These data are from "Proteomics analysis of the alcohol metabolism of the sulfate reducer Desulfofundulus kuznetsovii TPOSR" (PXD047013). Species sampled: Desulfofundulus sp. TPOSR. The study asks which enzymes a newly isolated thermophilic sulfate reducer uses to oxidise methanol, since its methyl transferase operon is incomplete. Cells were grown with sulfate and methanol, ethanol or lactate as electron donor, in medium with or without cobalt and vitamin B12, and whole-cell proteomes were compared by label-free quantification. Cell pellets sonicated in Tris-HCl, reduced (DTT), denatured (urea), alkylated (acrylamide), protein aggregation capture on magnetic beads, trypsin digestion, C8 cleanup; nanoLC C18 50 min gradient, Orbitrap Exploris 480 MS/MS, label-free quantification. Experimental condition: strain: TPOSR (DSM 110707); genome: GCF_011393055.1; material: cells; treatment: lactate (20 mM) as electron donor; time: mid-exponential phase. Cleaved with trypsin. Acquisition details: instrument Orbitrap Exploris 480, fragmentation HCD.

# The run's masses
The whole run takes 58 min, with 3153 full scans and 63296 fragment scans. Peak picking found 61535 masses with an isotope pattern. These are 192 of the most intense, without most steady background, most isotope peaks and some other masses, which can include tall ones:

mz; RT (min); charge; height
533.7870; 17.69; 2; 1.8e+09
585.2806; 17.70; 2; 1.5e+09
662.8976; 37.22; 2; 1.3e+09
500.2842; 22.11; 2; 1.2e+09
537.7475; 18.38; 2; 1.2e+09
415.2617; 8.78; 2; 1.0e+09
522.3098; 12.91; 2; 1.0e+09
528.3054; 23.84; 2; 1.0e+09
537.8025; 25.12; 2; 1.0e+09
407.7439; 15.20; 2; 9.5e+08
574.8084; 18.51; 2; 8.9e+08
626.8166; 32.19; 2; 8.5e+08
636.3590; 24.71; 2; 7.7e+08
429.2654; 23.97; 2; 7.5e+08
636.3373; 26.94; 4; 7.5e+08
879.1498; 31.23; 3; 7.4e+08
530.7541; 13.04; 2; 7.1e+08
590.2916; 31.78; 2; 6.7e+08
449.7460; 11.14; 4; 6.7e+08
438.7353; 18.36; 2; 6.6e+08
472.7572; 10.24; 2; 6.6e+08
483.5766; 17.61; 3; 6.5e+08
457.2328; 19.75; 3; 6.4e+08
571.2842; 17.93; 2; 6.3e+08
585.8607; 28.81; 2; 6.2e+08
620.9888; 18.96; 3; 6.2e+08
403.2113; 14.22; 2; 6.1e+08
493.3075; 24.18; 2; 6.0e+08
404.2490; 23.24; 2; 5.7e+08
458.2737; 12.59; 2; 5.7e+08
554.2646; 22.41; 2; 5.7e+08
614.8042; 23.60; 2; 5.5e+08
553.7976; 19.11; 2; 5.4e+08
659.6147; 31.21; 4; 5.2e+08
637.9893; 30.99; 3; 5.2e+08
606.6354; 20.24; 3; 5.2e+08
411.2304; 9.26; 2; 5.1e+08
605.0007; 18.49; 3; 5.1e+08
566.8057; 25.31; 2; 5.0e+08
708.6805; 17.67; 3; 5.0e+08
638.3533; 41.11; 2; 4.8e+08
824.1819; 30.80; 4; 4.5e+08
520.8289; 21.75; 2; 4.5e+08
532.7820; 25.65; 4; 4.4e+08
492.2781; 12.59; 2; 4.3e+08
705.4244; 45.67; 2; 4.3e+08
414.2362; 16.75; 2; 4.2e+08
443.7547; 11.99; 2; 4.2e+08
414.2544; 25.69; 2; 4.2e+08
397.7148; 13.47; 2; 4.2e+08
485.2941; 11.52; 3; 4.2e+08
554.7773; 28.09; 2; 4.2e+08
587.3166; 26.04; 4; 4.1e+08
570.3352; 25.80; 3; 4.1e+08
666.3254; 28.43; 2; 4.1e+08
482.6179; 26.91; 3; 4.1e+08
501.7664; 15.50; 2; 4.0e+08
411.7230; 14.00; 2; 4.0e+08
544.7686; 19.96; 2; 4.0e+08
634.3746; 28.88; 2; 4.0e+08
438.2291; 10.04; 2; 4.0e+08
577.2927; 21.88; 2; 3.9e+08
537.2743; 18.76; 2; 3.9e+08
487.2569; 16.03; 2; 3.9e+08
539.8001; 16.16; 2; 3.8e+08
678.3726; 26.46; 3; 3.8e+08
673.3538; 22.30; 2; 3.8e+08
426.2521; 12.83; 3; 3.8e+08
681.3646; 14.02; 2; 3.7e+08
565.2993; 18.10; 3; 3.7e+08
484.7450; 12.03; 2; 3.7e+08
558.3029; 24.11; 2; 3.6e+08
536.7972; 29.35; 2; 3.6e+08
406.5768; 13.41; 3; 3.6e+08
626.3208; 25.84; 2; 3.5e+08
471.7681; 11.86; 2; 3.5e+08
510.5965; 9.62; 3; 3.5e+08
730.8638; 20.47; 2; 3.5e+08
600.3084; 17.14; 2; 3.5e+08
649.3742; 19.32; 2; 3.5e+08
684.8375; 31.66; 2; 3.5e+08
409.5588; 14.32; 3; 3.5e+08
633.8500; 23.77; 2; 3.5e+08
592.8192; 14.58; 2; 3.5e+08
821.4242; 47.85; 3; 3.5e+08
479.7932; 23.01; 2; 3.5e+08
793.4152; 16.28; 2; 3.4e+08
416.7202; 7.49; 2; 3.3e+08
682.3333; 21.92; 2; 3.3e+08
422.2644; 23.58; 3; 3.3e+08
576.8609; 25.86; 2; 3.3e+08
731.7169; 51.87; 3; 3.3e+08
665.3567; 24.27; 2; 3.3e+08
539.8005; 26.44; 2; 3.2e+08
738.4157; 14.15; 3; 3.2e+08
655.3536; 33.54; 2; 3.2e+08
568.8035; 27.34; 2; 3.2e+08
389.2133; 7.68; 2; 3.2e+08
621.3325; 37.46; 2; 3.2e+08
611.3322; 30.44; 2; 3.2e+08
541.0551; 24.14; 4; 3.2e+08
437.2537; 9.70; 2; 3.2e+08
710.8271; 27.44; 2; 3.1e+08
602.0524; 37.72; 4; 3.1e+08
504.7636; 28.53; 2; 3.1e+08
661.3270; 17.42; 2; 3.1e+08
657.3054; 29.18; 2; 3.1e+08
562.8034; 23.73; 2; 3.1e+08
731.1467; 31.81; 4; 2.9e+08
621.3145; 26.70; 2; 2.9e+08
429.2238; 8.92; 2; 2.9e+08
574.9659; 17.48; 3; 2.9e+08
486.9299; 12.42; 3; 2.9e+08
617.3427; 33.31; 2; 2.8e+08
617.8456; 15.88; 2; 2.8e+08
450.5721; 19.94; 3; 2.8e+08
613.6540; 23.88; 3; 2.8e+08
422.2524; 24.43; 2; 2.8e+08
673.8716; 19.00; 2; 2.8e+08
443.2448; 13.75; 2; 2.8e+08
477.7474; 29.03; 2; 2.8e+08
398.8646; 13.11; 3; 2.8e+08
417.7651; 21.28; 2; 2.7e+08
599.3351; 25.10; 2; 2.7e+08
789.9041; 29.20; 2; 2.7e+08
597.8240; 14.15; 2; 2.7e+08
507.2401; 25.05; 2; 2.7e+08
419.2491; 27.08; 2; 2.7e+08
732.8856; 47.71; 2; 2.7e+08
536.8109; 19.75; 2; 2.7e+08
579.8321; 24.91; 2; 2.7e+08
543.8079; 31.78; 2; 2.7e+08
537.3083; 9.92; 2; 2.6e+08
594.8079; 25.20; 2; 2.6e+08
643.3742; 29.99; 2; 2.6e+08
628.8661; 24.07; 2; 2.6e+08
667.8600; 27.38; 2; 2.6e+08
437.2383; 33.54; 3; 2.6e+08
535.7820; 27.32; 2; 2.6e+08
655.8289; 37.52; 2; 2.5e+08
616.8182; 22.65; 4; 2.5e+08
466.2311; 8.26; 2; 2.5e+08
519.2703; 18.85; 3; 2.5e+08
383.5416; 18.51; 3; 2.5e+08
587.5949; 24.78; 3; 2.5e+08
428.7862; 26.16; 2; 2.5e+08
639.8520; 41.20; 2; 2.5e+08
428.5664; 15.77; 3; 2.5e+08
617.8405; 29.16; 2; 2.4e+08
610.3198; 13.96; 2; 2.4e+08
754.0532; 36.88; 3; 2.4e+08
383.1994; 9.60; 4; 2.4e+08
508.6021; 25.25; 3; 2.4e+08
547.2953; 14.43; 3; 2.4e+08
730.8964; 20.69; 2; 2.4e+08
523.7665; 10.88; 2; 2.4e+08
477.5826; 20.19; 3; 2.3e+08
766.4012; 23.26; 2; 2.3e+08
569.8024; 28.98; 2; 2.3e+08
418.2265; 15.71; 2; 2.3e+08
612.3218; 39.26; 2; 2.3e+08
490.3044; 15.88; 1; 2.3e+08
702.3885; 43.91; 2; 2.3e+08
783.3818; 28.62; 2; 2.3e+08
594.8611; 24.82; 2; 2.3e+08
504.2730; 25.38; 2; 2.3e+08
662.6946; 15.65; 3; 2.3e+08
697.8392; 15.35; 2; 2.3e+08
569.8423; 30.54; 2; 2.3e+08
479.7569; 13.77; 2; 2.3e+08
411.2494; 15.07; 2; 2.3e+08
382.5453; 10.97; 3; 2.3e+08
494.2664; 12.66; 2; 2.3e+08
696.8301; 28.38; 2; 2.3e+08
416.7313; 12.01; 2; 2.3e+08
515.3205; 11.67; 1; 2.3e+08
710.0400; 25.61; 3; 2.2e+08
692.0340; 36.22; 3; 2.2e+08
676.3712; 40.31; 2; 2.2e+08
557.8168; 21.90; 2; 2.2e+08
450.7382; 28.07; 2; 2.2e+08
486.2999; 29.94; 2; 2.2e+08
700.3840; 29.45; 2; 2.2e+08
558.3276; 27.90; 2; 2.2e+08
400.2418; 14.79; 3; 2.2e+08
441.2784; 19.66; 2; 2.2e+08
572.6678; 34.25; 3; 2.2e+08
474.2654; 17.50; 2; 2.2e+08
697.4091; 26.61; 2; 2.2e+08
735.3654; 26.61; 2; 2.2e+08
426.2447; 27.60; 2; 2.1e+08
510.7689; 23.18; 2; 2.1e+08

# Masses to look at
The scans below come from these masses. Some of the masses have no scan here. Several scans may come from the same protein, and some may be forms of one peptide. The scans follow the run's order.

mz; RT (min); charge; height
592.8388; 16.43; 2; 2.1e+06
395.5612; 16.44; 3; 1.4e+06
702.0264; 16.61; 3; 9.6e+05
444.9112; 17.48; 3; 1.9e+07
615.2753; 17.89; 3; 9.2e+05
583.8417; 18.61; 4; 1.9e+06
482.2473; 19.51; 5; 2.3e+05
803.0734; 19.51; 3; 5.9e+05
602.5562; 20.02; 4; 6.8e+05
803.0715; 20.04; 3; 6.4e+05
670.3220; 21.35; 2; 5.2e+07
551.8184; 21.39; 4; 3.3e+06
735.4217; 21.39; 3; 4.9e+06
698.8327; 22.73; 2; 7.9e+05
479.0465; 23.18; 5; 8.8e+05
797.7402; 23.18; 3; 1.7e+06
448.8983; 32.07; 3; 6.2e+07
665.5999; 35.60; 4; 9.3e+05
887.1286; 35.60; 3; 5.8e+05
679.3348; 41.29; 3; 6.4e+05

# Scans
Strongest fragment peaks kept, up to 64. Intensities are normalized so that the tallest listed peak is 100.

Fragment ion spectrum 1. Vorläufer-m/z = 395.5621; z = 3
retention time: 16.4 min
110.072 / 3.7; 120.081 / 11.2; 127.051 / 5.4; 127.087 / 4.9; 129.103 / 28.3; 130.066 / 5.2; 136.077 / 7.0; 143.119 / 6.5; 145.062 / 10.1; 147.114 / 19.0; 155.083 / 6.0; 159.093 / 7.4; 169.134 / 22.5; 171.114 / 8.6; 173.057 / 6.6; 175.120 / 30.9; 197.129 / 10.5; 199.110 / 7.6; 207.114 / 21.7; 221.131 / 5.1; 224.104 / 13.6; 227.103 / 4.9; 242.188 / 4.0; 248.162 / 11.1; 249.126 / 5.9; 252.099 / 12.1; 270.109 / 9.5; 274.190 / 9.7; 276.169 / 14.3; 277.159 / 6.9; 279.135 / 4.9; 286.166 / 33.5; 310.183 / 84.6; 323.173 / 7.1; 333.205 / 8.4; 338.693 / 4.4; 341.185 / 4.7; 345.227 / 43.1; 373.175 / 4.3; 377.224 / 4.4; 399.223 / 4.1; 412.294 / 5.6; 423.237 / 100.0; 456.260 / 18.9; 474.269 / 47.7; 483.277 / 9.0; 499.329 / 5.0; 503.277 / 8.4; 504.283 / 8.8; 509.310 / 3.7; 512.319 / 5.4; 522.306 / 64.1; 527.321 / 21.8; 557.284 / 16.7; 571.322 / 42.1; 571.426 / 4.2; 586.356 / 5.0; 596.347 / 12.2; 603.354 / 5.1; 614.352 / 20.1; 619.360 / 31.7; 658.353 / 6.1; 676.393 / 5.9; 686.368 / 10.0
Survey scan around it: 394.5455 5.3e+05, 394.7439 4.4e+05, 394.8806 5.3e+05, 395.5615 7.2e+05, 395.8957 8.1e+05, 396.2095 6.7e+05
Matched peaks:
- y1, 175.120
- y2, 274.190
- y3, 345.227
- y4, 474.269
- y5, 571.322
- y5(2+), 286.166
- y6, 658.353
- b2, 242.188
- b4, 412.294
- b5, 527.321
- b6, 614.352
- y4-H2O, 456.260
- y5-H2O(2+), 277.159
- b5-H2O, 509.310
- b6-H2O, 596.347
- a5, 499.329
- a6, 586.356
- int(GLDS), 373.175
- int(IGLD), 399.223
Potential peptides:
1) KIGLDSPEAVR: 99%

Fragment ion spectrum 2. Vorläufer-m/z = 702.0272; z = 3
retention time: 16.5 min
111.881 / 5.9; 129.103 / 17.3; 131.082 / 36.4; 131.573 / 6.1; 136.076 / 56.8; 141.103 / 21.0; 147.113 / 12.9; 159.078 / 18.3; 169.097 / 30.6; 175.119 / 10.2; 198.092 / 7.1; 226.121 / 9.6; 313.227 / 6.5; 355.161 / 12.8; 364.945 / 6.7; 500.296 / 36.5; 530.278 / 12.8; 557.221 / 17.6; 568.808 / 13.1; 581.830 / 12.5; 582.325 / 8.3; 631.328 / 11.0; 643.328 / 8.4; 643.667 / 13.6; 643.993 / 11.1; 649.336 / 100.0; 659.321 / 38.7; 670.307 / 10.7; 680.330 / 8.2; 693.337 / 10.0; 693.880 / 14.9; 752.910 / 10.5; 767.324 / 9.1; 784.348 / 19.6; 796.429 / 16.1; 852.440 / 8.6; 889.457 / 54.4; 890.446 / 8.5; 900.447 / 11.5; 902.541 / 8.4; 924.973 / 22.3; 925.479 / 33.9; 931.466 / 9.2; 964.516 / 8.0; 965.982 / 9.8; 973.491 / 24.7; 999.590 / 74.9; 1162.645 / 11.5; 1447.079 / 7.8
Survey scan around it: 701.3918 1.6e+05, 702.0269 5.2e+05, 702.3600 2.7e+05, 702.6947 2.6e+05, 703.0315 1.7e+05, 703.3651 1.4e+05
Matched peaks:
- y1, 147.113
- y8, 902.541
- y9, 999.590
- y9(2+), 500.296
- y10, 1162.645
- y10(2+), 581.830
- y13(2+), 752.910
- y14(2+), 796.429
- y16(2+), 889.457
- y17(2+), 924.973
- y18(2+), 973.491
- y18(3+), 649.336
- b2, 159.078
- y1-H2O, 129.103
- y15-NH3(2+), 852.440
- y18-H2O(2+), 964.516
- a2, 131.082
- int(AP-CO), 141.103
- int(AP), 169.097
- int(PAG), 226.121
- int(PAGE), 355.161
- int(PAGESD), 557.221
- immonium Y, 136.076
- y17(2+) isotope, 925.479
Potential peptides:
1) SAPAGESDLNYPDVDKKAVK: 90%

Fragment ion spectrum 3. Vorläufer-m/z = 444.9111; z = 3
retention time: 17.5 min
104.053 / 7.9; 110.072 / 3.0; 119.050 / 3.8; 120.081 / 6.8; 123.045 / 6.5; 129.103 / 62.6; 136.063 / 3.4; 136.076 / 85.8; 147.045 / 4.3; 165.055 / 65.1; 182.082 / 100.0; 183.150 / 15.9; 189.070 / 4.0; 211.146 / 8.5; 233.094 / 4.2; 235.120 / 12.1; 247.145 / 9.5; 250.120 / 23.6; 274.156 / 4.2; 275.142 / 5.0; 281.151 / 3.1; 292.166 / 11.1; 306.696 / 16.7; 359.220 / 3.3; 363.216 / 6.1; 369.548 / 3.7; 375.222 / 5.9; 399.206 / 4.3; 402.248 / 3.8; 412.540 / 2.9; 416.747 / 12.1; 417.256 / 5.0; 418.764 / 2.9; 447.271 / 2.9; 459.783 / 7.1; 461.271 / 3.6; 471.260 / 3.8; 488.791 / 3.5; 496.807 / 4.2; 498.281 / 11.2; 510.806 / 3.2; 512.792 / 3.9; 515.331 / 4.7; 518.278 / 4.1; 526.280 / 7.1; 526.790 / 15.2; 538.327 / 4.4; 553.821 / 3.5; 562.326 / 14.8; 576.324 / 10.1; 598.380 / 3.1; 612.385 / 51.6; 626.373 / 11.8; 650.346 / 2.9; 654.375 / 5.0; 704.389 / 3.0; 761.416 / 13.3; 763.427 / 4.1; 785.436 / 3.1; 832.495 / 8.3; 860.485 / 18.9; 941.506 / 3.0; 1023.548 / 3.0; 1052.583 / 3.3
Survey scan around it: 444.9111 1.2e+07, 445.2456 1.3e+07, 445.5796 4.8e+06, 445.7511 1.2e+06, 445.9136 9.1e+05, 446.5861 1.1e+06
Matched peaks:
- y1, 182.082
- y2, 281.151
- b2, 292.166
- b4, 526.280
- b5, 654.375
- b8(2+), 498.281
- b9, 1052.583
- b9(2+), 526.790
- b10(2+), 576.324
- b2-H2O, 274.156
- b2-NH3, 275.142
- b9-NH3(2+), 518.278
- int(PHK), 363.216
- int(PIMG), 399.206
- immonium M, 104.053
- immonium H, 110.072
- immonium Y, 136.076
Potential peptides:
1) KYPHKPIMGVY: 99%

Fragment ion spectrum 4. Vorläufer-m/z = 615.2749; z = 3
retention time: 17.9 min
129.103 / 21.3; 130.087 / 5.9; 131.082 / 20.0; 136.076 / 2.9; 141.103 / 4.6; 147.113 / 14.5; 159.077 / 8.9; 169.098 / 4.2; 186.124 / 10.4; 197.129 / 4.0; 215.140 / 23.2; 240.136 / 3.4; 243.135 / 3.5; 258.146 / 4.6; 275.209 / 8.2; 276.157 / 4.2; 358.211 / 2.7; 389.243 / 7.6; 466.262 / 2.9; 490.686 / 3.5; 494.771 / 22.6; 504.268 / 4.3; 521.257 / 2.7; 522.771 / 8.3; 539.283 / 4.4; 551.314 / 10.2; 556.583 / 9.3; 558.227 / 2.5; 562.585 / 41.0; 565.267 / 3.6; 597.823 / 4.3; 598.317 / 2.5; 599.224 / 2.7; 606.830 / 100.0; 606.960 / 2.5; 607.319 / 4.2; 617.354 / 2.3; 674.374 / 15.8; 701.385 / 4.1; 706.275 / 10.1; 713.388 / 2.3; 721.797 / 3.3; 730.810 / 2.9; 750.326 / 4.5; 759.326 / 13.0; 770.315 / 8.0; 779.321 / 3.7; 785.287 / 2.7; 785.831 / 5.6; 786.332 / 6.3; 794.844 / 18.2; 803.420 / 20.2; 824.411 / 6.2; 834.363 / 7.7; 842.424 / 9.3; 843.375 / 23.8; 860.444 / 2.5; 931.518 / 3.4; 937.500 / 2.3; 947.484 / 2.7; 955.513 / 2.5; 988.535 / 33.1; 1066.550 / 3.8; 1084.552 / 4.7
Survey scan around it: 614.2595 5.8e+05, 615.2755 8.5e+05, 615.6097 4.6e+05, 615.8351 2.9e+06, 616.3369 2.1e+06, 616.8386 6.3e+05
Matched peaks:
- y1, 147.113
- y2, 275.209
- y6, 701.385
- y12(2+), 730.810
- y13(2+), 759.326
- y14(2+), 794.844
- y15(2+), 843.375
- y15(3+), 562.585
- b2, 159.077
- y1-H2O, 129.103
- y1-NH3, 130.087
- y13-H2O(2+), 750.326
- y14-H2O(2+), 785.831
- y14-NH3(2+), 786.332
- y15-H2O(2+), 834.363
- a2, 131.082
- int(APA), 240.136
- immonium Y, 136.076
Potential peptides:
1) SAPAGESDLNYPDVDKK with a calcium ion in place of two protons (+37.947 Da); the site is not settled: 40%
2) anything else: 60%

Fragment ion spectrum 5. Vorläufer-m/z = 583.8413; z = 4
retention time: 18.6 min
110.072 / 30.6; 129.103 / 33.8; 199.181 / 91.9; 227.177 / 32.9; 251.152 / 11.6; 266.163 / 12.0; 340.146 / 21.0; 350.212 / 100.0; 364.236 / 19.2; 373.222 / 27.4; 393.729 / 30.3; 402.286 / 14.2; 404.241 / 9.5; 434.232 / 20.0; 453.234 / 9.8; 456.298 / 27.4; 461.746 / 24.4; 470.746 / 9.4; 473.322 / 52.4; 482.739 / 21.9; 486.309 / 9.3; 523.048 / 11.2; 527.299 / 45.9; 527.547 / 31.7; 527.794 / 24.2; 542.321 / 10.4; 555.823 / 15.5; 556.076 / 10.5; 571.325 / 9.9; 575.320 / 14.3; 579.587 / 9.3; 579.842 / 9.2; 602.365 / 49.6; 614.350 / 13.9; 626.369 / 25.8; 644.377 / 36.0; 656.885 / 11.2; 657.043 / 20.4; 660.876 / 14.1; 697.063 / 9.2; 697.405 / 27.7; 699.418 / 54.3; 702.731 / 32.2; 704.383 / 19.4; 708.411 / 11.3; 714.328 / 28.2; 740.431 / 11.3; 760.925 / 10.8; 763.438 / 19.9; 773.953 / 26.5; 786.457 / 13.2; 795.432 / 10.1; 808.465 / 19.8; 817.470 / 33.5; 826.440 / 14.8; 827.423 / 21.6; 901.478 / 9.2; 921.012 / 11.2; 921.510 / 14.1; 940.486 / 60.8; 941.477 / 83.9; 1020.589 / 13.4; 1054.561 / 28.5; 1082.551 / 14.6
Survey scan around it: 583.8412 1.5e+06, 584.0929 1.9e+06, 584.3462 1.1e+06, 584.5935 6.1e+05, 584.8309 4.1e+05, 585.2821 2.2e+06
Matched peaks:
- y3, 402.286
- y4, 473.322
- y5, 602.365
- y6, 699.418
- y6(2+), 350.212
- y7, 786.457
- y7(2+), 393.729
- y8, 901.478
- y12(2+), 656.885
- y15(2+), 763.438
- y16(3+), 542.321
- y18(2+), 921.012
- y18(3+), 614.350
- y19(3+), 657.043
- y20(3+), 702.731
- y20(4+), 527.299
- y21(3+), 740.431
- b2, 227.177
- b3, 364.236
- b6, 708.411
- b7(2+), 404.241
- b9, 921.510
- b10, 1020.589
- b15(2+), 773.953
- b16(2+), 817.470
- y1-H2O, 129.103
- y4-NH3, 456.298
- y10-NH3, 1054.561
- b16-H2O(2+), 808.465
- a2, 199.181
- p-NH3(4+), 579.587
- int(LH), 251.152
- int(HK), 266.163
- immonium H, 110.072
- y20(4+) isotope, 527.547
- y20(4+) 2nd isotope, 527.794
- p-NH3(4+) isotope, 579.842
Potential peptides:
1) ILHKTDVGGVKIGLDSPEAVRK: 99%

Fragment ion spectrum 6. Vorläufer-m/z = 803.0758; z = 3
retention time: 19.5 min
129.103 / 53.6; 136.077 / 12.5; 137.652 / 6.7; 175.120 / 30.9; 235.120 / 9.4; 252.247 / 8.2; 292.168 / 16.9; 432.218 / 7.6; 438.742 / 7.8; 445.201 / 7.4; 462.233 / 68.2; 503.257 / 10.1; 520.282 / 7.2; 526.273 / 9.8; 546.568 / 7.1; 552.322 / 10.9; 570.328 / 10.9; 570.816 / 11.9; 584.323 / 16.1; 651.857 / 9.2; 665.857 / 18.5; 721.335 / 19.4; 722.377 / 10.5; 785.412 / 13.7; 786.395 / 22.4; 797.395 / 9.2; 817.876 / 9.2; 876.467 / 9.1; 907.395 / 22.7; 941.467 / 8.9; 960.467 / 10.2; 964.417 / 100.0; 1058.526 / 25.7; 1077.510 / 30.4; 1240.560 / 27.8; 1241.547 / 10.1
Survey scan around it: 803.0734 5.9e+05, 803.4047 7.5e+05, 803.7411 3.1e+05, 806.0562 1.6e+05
Matched peaks:
- y1, 175.120
- y4, 432.218
- y5, 503.257
- y7, 721.335
- y9, 907.395
- y10, 964.417
- y11, 1077.510
- y12, 1240.560
- y18(2+), 941.467
- y20(2+), 1058.526
- b2, 292.168
- b4, 526.273
- b10(2+), 584.323
- b11(2+), 665.857
- y9-H2O(2+), 445.201
- p-NH3(3+), 797.395
- int(PH), 235.120
- immonium Y, 136.077
Potential peptides:
1) KYPHKPIM[+15.9949]GVYLGGESMAEGAR: 90%

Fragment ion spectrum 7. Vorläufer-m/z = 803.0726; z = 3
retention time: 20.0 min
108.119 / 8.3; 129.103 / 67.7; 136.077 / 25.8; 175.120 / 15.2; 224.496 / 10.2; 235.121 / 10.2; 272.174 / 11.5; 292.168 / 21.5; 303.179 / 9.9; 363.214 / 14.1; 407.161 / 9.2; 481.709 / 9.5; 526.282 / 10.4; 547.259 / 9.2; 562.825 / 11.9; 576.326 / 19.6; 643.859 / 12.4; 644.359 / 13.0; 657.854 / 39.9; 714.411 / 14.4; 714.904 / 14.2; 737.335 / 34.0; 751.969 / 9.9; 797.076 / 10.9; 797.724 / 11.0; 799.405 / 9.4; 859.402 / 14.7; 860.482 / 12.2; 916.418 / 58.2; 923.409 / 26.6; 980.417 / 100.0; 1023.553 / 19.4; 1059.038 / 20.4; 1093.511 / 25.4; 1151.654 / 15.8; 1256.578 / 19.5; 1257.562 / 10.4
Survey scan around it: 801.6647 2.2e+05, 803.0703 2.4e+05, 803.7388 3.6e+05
The same precursor as scan 6 and at about the same time. A modification may sit on another residue here, which would move the fragments between the two sites. Recurring here: that scan's b2, b4 and y1.
Matched peaks:
- y1, 175.120
- y3, 303.179
- y7, 737.335
- y9, 923.409
- y10, 980.417
- y11, 1093.511
- y11(2+), 547.259
- y12, 1256.578
- b2, 292.168
- b4, 526.282
- b10, 1151.654
- b10(2+), 576.326
- b11(2+), 657.854
- b12(2+), 714.411
- y9-CH4SO, 859.402
- y10-CH4SO, 916.418
- y10-H2O(2+), 481.709
- p-H2O(3+), 797.076
- int(PH), 235.121
- int(PHK), 363.214
- immonium Y, 136.077
Potential peptides:
1) KYPHKPIMGVYLGGESM[+15.9949]AEGAR: 90%

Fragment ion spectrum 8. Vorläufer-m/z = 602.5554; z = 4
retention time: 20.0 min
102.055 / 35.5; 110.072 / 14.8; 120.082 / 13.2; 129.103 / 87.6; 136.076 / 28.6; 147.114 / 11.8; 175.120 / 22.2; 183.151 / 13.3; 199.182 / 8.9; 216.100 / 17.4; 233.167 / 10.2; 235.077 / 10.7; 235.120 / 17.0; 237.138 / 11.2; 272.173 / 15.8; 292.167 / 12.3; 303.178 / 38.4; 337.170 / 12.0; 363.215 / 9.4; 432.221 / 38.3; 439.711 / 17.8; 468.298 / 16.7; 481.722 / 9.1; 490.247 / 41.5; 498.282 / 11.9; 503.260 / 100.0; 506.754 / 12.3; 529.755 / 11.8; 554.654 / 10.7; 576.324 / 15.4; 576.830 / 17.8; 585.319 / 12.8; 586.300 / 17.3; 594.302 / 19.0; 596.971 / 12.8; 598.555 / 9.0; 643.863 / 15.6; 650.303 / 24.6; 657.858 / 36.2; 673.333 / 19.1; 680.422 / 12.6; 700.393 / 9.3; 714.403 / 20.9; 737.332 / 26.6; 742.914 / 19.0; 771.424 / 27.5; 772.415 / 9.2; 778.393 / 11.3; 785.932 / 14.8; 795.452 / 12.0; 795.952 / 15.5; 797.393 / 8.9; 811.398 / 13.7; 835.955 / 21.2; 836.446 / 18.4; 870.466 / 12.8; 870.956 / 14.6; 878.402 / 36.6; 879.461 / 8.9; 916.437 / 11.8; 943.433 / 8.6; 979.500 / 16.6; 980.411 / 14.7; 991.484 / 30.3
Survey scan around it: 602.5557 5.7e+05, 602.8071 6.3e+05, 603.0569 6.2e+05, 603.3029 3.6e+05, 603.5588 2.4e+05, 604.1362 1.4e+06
The same neutral mass as scan 7, in a different charge state and at about the same time. Recurring here: scan 7's b2, b10(2+), b11(2+), b12(2+), y1, y3, y7 and y10.
Matched peaks:
- y1, 175.120
- y3, 303.178
- y4, 432.221
- y5, 503.260
- y6, 650.303
- y7, 737.332
- y10, 980.411
- b2, 292.167
- b8(2+), 498.282
- b10(2+), 576.324
- b11(2+), 657.858
- b12(2+), 714.403
- b13(2+), 742.914
- b14(2+), 771.424
- b15(2+), 835.955
- b16(2+), 879.461
- y6-CH4SO, 586.300
- y7-CH4SO, 673.333
- b16-H2O(2+), 870.466
- b16-NH3(2+), 870.956
- b18-H2O(2+), 979.500
- int(SM[+15.9949]), 235.077
- int(PH), 235.120
- int(PHK), 363.215
- immonium E, 102.055
- immonium H, 110.072
- immonium Y, 136.076
- b10(2+) isotope, 576.830
Potential peptides:
1) KYPHKPIMGVYLGGESM[+15.9949]AEGAR: 99%

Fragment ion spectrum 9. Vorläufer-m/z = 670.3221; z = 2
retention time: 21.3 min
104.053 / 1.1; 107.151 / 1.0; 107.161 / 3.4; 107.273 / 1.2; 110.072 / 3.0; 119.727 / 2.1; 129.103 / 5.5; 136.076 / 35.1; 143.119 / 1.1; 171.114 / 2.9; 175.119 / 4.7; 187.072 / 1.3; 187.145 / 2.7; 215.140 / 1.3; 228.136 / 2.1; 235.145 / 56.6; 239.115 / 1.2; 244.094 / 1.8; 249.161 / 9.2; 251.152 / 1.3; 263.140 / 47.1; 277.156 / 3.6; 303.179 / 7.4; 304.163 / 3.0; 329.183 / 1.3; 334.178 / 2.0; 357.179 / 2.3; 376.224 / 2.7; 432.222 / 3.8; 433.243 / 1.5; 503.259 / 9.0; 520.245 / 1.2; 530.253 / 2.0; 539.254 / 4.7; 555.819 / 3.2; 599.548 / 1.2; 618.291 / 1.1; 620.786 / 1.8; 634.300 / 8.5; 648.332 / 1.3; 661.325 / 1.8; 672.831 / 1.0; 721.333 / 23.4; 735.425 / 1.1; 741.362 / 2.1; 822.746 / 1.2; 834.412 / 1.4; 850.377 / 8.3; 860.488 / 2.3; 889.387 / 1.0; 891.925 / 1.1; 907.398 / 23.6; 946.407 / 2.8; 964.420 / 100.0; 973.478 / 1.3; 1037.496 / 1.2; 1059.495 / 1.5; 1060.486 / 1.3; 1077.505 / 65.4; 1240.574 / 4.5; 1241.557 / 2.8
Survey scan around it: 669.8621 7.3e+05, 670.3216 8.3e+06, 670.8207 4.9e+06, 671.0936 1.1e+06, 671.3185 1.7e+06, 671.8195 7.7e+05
Compared with scan 8, the neutral mass is about 1067.56 Da lighter. The peaks in common include that scan's y1, y3, y4 and y5.
Matched peaks:
- y1, 175.119
- y3, 303.179
- y4, 432.222
- y5, 503.259
- y6, 634.300
- y7, 721.333
- y8, 850.377
- y9, 907.398
- y10, 964.420
- y11, 1077.505
- y11(2+), 539.254
- y12, 1240.574
- y12(2+), 620.786
- b2, 263.140
- b3, 376.224
- b4, 433.243
- y9-H2O, 889.387
- y10-H2O, 946.407
- y11-H2O, 1059.495
- y11-NH3, 1060.486
- y11-H2O(2+), 530.253
- a2, 235.145
- int(LG-CO), 143.119
- int(LG), 171.114
- int(GE), 187.072
- int(LGG), 228.136
- int(GGE), 244.094
- int(YL-CO), 249.161
- int(YL), 277.156
- int(YLG), 334.178
- int(LGGE), 357.179
- immonium M, 104.053
- immonium Y, 136.076
Potential peptides:
1) VYLGGESMAEGAR: 99%

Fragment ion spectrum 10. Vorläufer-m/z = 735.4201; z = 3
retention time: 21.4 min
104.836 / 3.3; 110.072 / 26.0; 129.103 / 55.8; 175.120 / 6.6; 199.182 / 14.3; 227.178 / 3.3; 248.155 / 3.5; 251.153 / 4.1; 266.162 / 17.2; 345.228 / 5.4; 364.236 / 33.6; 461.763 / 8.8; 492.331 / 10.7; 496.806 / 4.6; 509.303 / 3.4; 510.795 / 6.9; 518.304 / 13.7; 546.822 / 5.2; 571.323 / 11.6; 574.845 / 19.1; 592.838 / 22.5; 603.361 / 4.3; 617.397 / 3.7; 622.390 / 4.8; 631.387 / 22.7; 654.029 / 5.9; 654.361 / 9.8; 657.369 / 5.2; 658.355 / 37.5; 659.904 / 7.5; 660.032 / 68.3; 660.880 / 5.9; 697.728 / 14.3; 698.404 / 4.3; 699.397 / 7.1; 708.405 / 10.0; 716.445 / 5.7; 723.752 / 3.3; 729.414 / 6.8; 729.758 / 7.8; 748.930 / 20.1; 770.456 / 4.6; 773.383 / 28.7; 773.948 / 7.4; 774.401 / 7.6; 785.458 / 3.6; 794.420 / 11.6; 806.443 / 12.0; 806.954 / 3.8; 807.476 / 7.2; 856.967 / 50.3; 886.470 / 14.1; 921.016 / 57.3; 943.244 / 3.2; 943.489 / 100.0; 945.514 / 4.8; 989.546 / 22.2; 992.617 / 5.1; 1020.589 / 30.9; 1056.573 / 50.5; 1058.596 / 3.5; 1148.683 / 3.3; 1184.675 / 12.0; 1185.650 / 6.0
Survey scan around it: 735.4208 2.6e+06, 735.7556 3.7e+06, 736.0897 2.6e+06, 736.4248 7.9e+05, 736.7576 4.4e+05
Relative to scan 5, this peptide measures about 128.10 Da lighter. The peaks in common include scan 5's b2, b3, b6, b10 and b15(2+). Moved by the same mass, divided by the ion's charge: scan 5's y4 to 345.228 (y3 here), y6 to 571.323 (y5 here), y7 to 658.355 (y6 here), y8 to 773.383 (y7 here), y12(2+) to 592.838 (y11(2+) here).
Matched peaks:
- y1, 175.120
- y3, 345.228
- y5, 571.323
- y6, 658.355
- y7, 773.383
- y8, 886.470
- y9, 943.489
- y10, 1056.573
- y11, 1184.675
- y11(2+), 592.838
- y14(2+), 699.397
- y15(2+), 748.930
- y16(2+), 806.443
- y17(2+), 856.967
- y18(2+), 921.016
- y19(2+), 989.546
- y19(3+), 660.032
- y20(3+), 697.728
- b2, 227.178
- b3, 364.236
- b4, 492.331
- b6, 708.405
- b7, 807.476
- b10, 1020.589
- b10(2+), 510.795
- b11, 1148.683
- b11(2+), 574.845
- b12(2+), 631.387
- b13(2+), 659.904
- b14(2+), 716.445
- b15(2+), 773.948
- a2, 199.182
- p-H2O(3+), 729.414
- int(LH), 251.153
- int(HK), 266.162
- immonium H, 110.072
Potential peptides:
1) ILHKTDVGGVKIGLDSPEAVR: 99%

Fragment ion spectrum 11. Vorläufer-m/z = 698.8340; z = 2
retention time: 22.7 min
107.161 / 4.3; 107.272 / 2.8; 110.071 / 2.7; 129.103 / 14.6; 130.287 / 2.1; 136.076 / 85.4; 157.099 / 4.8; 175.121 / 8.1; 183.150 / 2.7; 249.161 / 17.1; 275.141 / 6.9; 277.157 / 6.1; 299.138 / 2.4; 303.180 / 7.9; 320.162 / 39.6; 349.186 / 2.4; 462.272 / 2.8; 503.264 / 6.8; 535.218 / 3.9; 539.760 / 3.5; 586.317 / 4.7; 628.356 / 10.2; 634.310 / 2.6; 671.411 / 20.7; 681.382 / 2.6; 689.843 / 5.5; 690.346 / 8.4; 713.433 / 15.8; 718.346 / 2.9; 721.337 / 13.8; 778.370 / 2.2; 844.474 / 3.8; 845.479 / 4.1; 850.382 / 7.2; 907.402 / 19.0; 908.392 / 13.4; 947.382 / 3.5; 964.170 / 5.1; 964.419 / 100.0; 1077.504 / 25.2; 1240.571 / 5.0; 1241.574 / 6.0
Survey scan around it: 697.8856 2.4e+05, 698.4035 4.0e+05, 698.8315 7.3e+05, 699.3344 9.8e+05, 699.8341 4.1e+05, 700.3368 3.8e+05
Compared with scan 9, this peptide measures about 57.02 Da heavier. Shared peaks include scan 9's y5, y6, y7, y8, y9, y10, y11 and y12. Shifted by that mass: scan 9's b2 to 320.162 (b3 here).
Matched peaks:
- y1, 175.121
- y3, 303.180
- y5, 503.264
- y6, 634.310
- y7, 721.337
- y8, 850.382
- y9, 907.402
- y10, 964.419
- y11, 1077.504
- y12, 1240.571
- b2, 157.099
- b3, 320.162
- a2, 129.103
- int(YL-CO), 249.161
- int(YL), 277.157
- immonium Y, 136.076
- y12 isotope, 1241.574
Potential peptides:
1) GVYLGGESMAEGAR: 99%

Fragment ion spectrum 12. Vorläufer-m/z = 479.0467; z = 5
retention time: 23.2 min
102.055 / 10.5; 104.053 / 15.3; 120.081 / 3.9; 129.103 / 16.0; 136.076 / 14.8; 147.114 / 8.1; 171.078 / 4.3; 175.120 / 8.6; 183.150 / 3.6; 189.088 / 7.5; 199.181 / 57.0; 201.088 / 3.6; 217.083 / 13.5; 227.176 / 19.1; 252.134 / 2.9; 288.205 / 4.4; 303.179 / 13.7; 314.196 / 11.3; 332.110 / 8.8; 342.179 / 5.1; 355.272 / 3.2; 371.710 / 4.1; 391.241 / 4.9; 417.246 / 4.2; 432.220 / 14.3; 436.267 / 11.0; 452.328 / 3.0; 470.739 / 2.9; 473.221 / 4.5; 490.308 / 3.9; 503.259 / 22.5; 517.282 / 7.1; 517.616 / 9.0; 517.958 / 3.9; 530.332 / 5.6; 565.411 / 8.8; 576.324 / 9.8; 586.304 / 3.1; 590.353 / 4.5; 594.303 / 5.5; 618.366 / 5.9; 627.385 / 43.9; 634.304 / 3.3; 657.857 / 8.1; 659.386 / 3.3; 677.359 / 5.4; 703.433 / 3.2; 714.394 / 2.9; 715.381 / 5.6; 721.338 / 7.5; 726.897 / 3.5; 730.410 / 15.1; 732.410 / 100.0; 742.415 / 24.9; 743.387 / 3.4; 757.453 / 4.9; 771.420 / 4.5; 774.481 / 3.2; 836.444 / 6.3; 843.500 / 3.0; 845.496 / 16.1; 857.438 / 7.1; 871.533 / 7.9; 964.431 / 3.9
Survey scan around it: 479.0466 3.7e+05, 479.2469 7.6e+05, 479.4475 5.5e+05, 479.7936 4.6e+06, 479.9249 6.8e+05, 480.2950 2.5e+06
Relative to scan 8, this peptide measures about 16.00 Da lighter. The peaks in common include that scan's b10(2+), b11(2+), b12(2+), b14(2+), y1, y3, y4 and y5. Moved by the same mass: scan 8's y6 to 634.304, y7 to 721.338, y10 to 964.431.
Matched peaks:
- y1, 175.120
- y3, 303.179
- y4, 432.220
- y5, 503.259
- y5(2+), 252.134
- y6, 634.304
- y7, 721.338
- y10, 964.431
- b10(2+), 576.324
- b11(2+), 657.857
- b12(2+), 714.394
- b14(2+), 771.420
- immonium E, 102.055
- immonium M, 104.053
- immonium Y, 136.076
Potential peptides:
1) KYPHKPIMGVYLGGESMAEGAR: 90%
Apparently also in the isolation window: TDDPLEIR, charge 2, m/z 479.75; its peaks: b2 217.083, y2 288.205, b3 332.110, y3 417.246, y4 530.332, y5 627.385, y6 742.415, y7 857.438

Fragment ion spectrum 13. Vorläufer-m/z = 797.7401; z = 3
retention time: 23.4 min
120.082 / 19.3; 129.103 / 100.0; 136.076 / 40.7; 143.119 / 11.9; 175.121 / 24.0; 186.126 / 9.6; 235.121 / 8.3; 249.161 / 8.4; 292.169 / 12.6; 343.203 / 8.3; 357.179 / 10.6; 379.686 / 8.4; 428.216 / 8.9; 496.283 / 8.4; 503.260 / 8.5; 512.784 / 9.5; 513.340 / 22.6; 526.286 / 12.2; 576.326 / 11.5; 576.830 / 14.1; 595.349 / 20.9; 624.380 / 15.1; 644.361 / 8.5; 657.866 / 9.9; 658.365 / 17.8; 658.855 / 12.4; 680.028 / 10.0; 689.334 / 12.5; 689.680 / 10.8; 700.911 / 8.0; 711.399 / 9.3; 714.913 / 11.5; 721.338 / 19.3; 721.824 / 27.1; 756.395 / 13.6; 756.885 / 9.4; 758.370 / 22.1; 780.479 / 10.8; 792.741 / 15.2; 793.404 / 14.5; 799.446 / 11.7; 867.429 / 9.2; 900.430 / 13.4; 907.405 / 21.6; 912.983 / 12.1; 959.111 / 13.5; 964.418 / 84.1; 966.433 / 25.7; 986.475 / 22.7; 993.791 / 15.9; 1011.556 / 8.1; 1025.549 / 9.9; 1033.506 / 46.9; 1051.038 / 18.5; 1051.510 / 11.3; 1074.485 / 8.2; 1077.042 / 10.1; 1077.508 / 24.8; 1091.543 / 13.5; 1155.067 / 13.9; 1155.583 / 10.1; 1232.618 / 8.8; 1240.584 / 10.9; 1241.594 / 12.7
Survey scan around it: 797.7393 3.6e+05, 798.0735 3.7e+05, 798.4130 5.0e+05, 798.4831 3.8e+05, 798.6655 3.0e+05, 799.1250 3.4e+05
Same neutral mass as scan 12, in a different charge state and at about the same time. Shared peaks include that scan's b10(2+), b11(2+), y1, y5, y7 and y10.
Matched peaks:
- y1, 175.121
- y5, 503.260
- y7, 721.338
- y9, 907.405
- y10, 964.418
- y11, 1077.508
- y12, 1240.584
- b2, 292.169
- b4, 526.286
- b10(2+), 576.326
- b11(2+), 657.866
- int(LGGE), 357.179
- immonium Y, 136.076
- b10(2+) isotope, 576.830
- y12 isotope, 1241.594
Potential peptides:
1) KYPHKPIMGVYLGGESMAEGAR: 90%

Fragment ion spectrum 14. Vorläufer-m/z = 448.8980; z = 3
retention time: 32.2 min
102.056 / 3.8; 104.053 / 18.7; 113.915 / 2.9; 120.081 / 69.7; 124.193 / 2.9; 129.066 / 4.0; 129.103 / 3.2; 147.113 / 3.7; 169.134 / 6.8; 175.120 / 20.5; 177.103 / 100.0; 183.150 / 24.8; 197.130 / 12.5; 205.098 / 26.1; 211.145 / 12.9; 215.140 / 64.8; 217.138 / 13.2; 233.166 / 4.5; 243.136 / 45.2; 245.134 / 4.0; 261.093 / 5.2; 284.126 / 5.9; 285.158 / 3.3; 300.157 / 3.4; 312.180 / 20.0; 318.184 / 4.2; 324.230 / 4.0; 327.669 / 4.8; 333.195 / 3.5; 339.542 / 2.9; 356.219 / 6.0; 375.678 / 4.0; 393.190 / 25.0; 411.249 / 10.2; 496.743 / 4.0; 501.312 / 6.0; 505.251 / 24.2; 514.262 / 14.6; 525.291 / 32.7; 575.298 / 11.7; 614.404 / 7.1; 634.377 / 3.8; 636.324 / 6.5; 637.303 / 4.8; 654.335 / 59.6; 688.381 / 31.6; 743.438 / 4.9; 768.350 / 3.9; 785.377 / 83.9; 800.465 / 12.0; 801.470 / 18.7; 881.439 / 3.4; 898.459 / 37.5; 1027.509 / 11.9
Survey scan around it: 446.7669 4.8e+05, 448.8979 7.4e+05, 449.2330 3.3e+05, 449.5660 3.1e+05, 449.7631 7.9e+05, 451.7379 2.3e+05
Matched peaks:
- y1, 175.120
- y2, 312.180
- y3, 411.249
- y4, 525.291
- y5, 654.335
- y5(2+), 327.669
- y6, 785.377
- y6(2+), 393.190
- y7, 898.459
- y8, 1027.509
- y8(2+), 514.262
- b2, 205.098
- b3, 318.184
- y5-H2O, 636.324
- y5-NH3, 637.303
- y6-NH3, 768.350
- y7-NH3, 881.439
- y8-H2O(2+), 505.251
- a2, 177.103
- int(IE-CO), 215.140
- int(IM-CO), 217.138
- int(IE), 243.136
- int(IM), 245.134
- int(ME), 261.093
- int(IEI), 356.219
- immonium E, 102.056
- immonium M, 104.053
- immonium F, 120.081
Potential peptides:
1) GFIEIMENVHR: 99%

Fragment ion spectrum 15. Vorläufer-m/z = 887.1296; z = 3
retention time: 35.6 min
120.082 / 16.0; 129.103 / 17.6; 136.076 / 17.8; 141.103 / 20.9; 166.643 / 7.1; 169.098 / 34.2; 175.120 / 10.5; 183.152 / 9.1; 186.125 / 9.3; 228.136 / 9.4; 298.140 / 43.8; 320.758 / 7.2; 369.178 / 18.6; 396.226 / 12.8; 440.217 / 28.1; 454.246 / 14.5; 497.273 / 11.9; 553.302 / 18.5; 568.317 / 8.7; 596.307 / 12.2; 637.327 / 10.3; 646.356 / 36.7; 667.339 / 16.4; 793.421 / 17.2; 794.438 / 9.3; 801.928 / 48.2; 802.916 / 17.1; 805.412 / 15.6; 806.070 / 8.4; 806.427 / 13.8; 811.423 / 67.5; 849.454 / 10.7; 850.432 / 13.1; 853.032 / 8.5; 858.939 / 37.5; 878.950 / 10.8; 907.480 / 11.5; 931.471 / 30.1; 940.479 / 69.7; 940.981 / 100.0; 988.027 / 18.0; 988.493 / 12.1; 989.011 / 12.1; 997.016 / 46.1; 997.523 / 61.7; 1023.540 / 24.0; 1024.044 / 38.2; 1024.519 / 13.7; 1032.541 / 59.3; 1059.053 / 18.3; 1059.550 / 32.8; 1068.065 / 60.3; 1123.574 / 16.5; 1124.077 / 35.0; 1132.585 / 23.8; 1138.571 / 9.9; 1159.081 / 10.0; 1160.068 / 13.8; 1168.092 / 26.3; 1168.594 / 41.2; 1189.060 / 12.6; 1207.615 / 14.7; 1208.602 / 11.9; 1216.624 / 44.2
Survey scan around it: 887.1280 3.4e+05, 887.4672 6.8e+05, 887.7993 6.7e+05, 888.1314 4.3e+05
Matched peaks:
- y1, 175.120
- y7, 907.480
- y7(2+), 454.246
- y11(2+), 646.356
- y14(2+), 801.928
- y15(2+), 858.939
- y16(2+), 940.479
- y17(2+), 997.016
- y18(2+), 1032.541
- y19(2+), 1068.065
- y20(2+), 1132.585
- y21(2+), 1168.092
- y22(2+), 1216.624
- y22(3+), 811.423
- b3, 228.136
- b5, 396.226
- b7, 596.307
- b8, 667.339
- y14-NH3(2+), 793.421
- y15-NH3(2+), 850.432
- y16-H2O(2+), 931.471
- y17-H2O(2+), 988.027
- y17-NH3(2+), 988.493
- y18-H2O(2+), 1023.540
- y19-H2O(2+), 1059.053
- y19-NH3(2+), 1059.550
- y20-H2O(2+), 1123.574
- y20-NH3(2+), 1124.077
- y21-H2O(2+), 1159.081
- y22-H2O(2+), 1207.615
- int(PA-CO), 141.103
- int(PA), 169.098
- int(PAE), 298.140
- int(PAEA), 369.178
- int(PAEAA), 440.217
- int(PAEAAL), 553.302
- immonium Y, 136.076
- y16(2+) isotope, 940.981
- y17(2+) isotope, 997.523
- y18-H2O(2+) isotope, 1024.044
- y21(2+) isotope, 1168.594
Potential peptides:
1) GGLPAEAALYNPVDVLGDARADRYR: 99%

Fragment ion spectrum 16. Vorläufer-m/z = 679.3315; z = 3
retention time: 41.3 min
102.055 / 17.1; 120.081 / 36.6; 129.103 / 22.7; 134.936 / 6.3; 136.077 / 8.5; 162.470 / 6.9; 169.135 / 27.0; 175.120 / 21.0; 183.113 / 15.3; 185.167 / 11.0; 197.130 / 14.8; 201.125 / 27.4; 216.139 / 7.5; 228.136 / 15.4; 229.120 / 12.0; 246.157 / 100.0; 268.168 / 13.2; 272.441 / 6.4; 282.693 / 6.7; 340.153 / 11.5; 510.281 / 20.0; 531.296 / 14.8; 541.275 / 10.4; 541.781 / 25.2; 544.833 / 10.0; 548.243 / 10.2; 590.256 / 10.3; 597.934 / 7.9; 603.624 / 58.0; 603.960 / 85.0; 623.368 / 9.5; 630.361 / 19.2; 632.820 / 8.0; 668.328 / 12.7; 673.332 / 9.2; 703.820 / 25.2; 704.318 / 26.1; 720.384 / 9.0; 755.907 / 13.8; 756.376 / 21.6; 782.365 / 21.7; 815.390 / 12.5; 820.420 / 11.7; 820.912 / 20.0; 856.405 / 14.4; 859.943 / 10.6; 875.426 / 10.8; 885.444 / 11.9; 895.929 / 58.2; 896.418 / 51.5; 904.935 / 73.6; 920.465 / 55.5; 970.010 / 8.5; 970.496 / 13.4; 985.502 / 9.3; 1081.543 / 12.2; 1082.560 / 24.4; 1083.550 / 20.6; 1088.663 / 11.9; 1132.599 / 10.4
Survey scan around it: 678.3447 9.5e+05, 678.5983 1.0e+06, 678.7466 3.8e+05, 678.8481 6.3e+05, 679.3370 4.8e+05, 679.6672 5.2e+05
Matched peaks:
- y1, 175.120
- y2, 246.157
- y5, 531.296
- y6, 630.361
- y14(2+), 756.376
- y16(2+), 856.405
- y17(2+), 904.935
- y17(3+), 603.624
- b3, 228.136
- y17-H2O(2+), 895.929
- y17-NH3(2+), 896.418
- p-H2O(3+), 673.332
- int(GLP), 268.168
- immonium E, 102.055
- immonium Y, 136.077
- y17(3+) isotope, 603.960
Potential peptides:
1) GGLPAEAALYNPVDVLGDAR, carrying a calcium ion in place of two protons (+37.947 Da) at an undetermined site: 40%
2) anything else: 60%

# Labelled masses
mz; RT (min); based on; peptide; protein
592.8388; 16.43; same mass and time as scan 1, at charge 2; KIGLDSPEAVR; Acetyltransferase (A0A1M6ELP2)
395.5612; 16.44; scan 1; KIGLDSPEAVR; Acetyltransferase (A0A1M6ELP2)
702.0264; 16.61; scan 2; SAPAGESDLNYPDVDKKAVK; Acetyltransferase (A0A1M6ELP2)
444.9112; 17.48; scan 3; KYPHKPIMGVY; Acetyltransferase (A0A1M6ELP2)
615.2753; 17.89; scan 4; SAPAGESDLNYPDVDKK with a calcium ion in place of two protons (+37.947 Da); the site is not settled (only a guess); Acetyltransferase (A0A1M6ELP2), if the peptide is right
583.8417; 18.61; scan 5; ILHKTDVGGVKIGLDSPEAVRK; Acetyltransferase (A0A1M6ELP2)
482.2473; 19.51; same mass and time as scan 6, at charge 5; KYPHKPIM[+15.9949]GVYLGGESMAEGAR; Acetyltransferase (A0A1M6ELP2)
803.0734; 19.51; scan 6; KYPHKPIM[+15.9949]GVYLGGESMAEGAR; Acetyltransferase (A0A1M6ELP2)
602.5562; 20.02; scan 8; KYPHKPIMGVYLGGESM[+15.9949]AEGAR; Acetyltransferase (A0A1M6ELP2)
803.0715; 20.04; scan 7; KYPHKPIMGVYLGGESM[+15.9949]AEGAR; Acetyltransferase (A0A1M6ELP2)
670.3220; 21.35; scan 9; VYLGGESMAEGAR; Acetyltransferase (A0A1M6ELP2)
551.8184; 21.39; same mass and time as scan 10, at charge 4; ILHKTDVGGVKIGLDSPEAVR; Acetyltransferase (A0A1M6ELP2)
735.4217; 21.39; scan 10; ILHKTDVGGVKIGLDSPEAVR; Acetyltransferase (A0A1M6ELP2)
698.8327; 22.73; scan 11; GVYLGGESMAEGAR; Acetyltransferase (A0A1M6ELP2)
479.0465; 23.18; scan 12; KYPHKPIMGVYLGGESMAEGAR; Acetyltransferase (A0A1M6ELP2)
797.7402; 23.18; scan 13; KYPHKPIMGVYLGGESMAEGAR; Acetyltransferase (A0A1M6ELP2)
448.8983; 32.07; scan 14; GFIEIMENVHR; Acetyltransferase (A0A1M6ELP2)
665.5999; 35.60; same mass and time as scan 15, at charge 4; GGLPAEAALYNPVDVLGDARADRYR; Acetyltransferase (A0A1M6ELP2)
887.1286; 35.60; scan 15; GGLPAEAALYNPVDVLGDARADRYR; Acetyltransferase (A0A1M6ELP2)
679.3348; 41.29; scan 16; GGLPAEAALYNPVDVLGDAR plus a calcium ion in place of two protons (+37.947 Da), site not determined (only a guess); Acetyltransferase (A0A1M6ELP2), if the peptide is right

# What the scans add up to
- Scans 1, 2, 3, 5, 6, 7, 8, 9, 10, 11, 12, 13, 14 and 15: 10 peptides of Acetyltransferase (SAMN02745219_01243, A0A1M6ELP2, Desulfofundulus thermosubterraneus). These scans cover residues 309-333, 373-394, 425-444 and 506-538 of its 671 residues. Scans 4 and 16 may belong here too.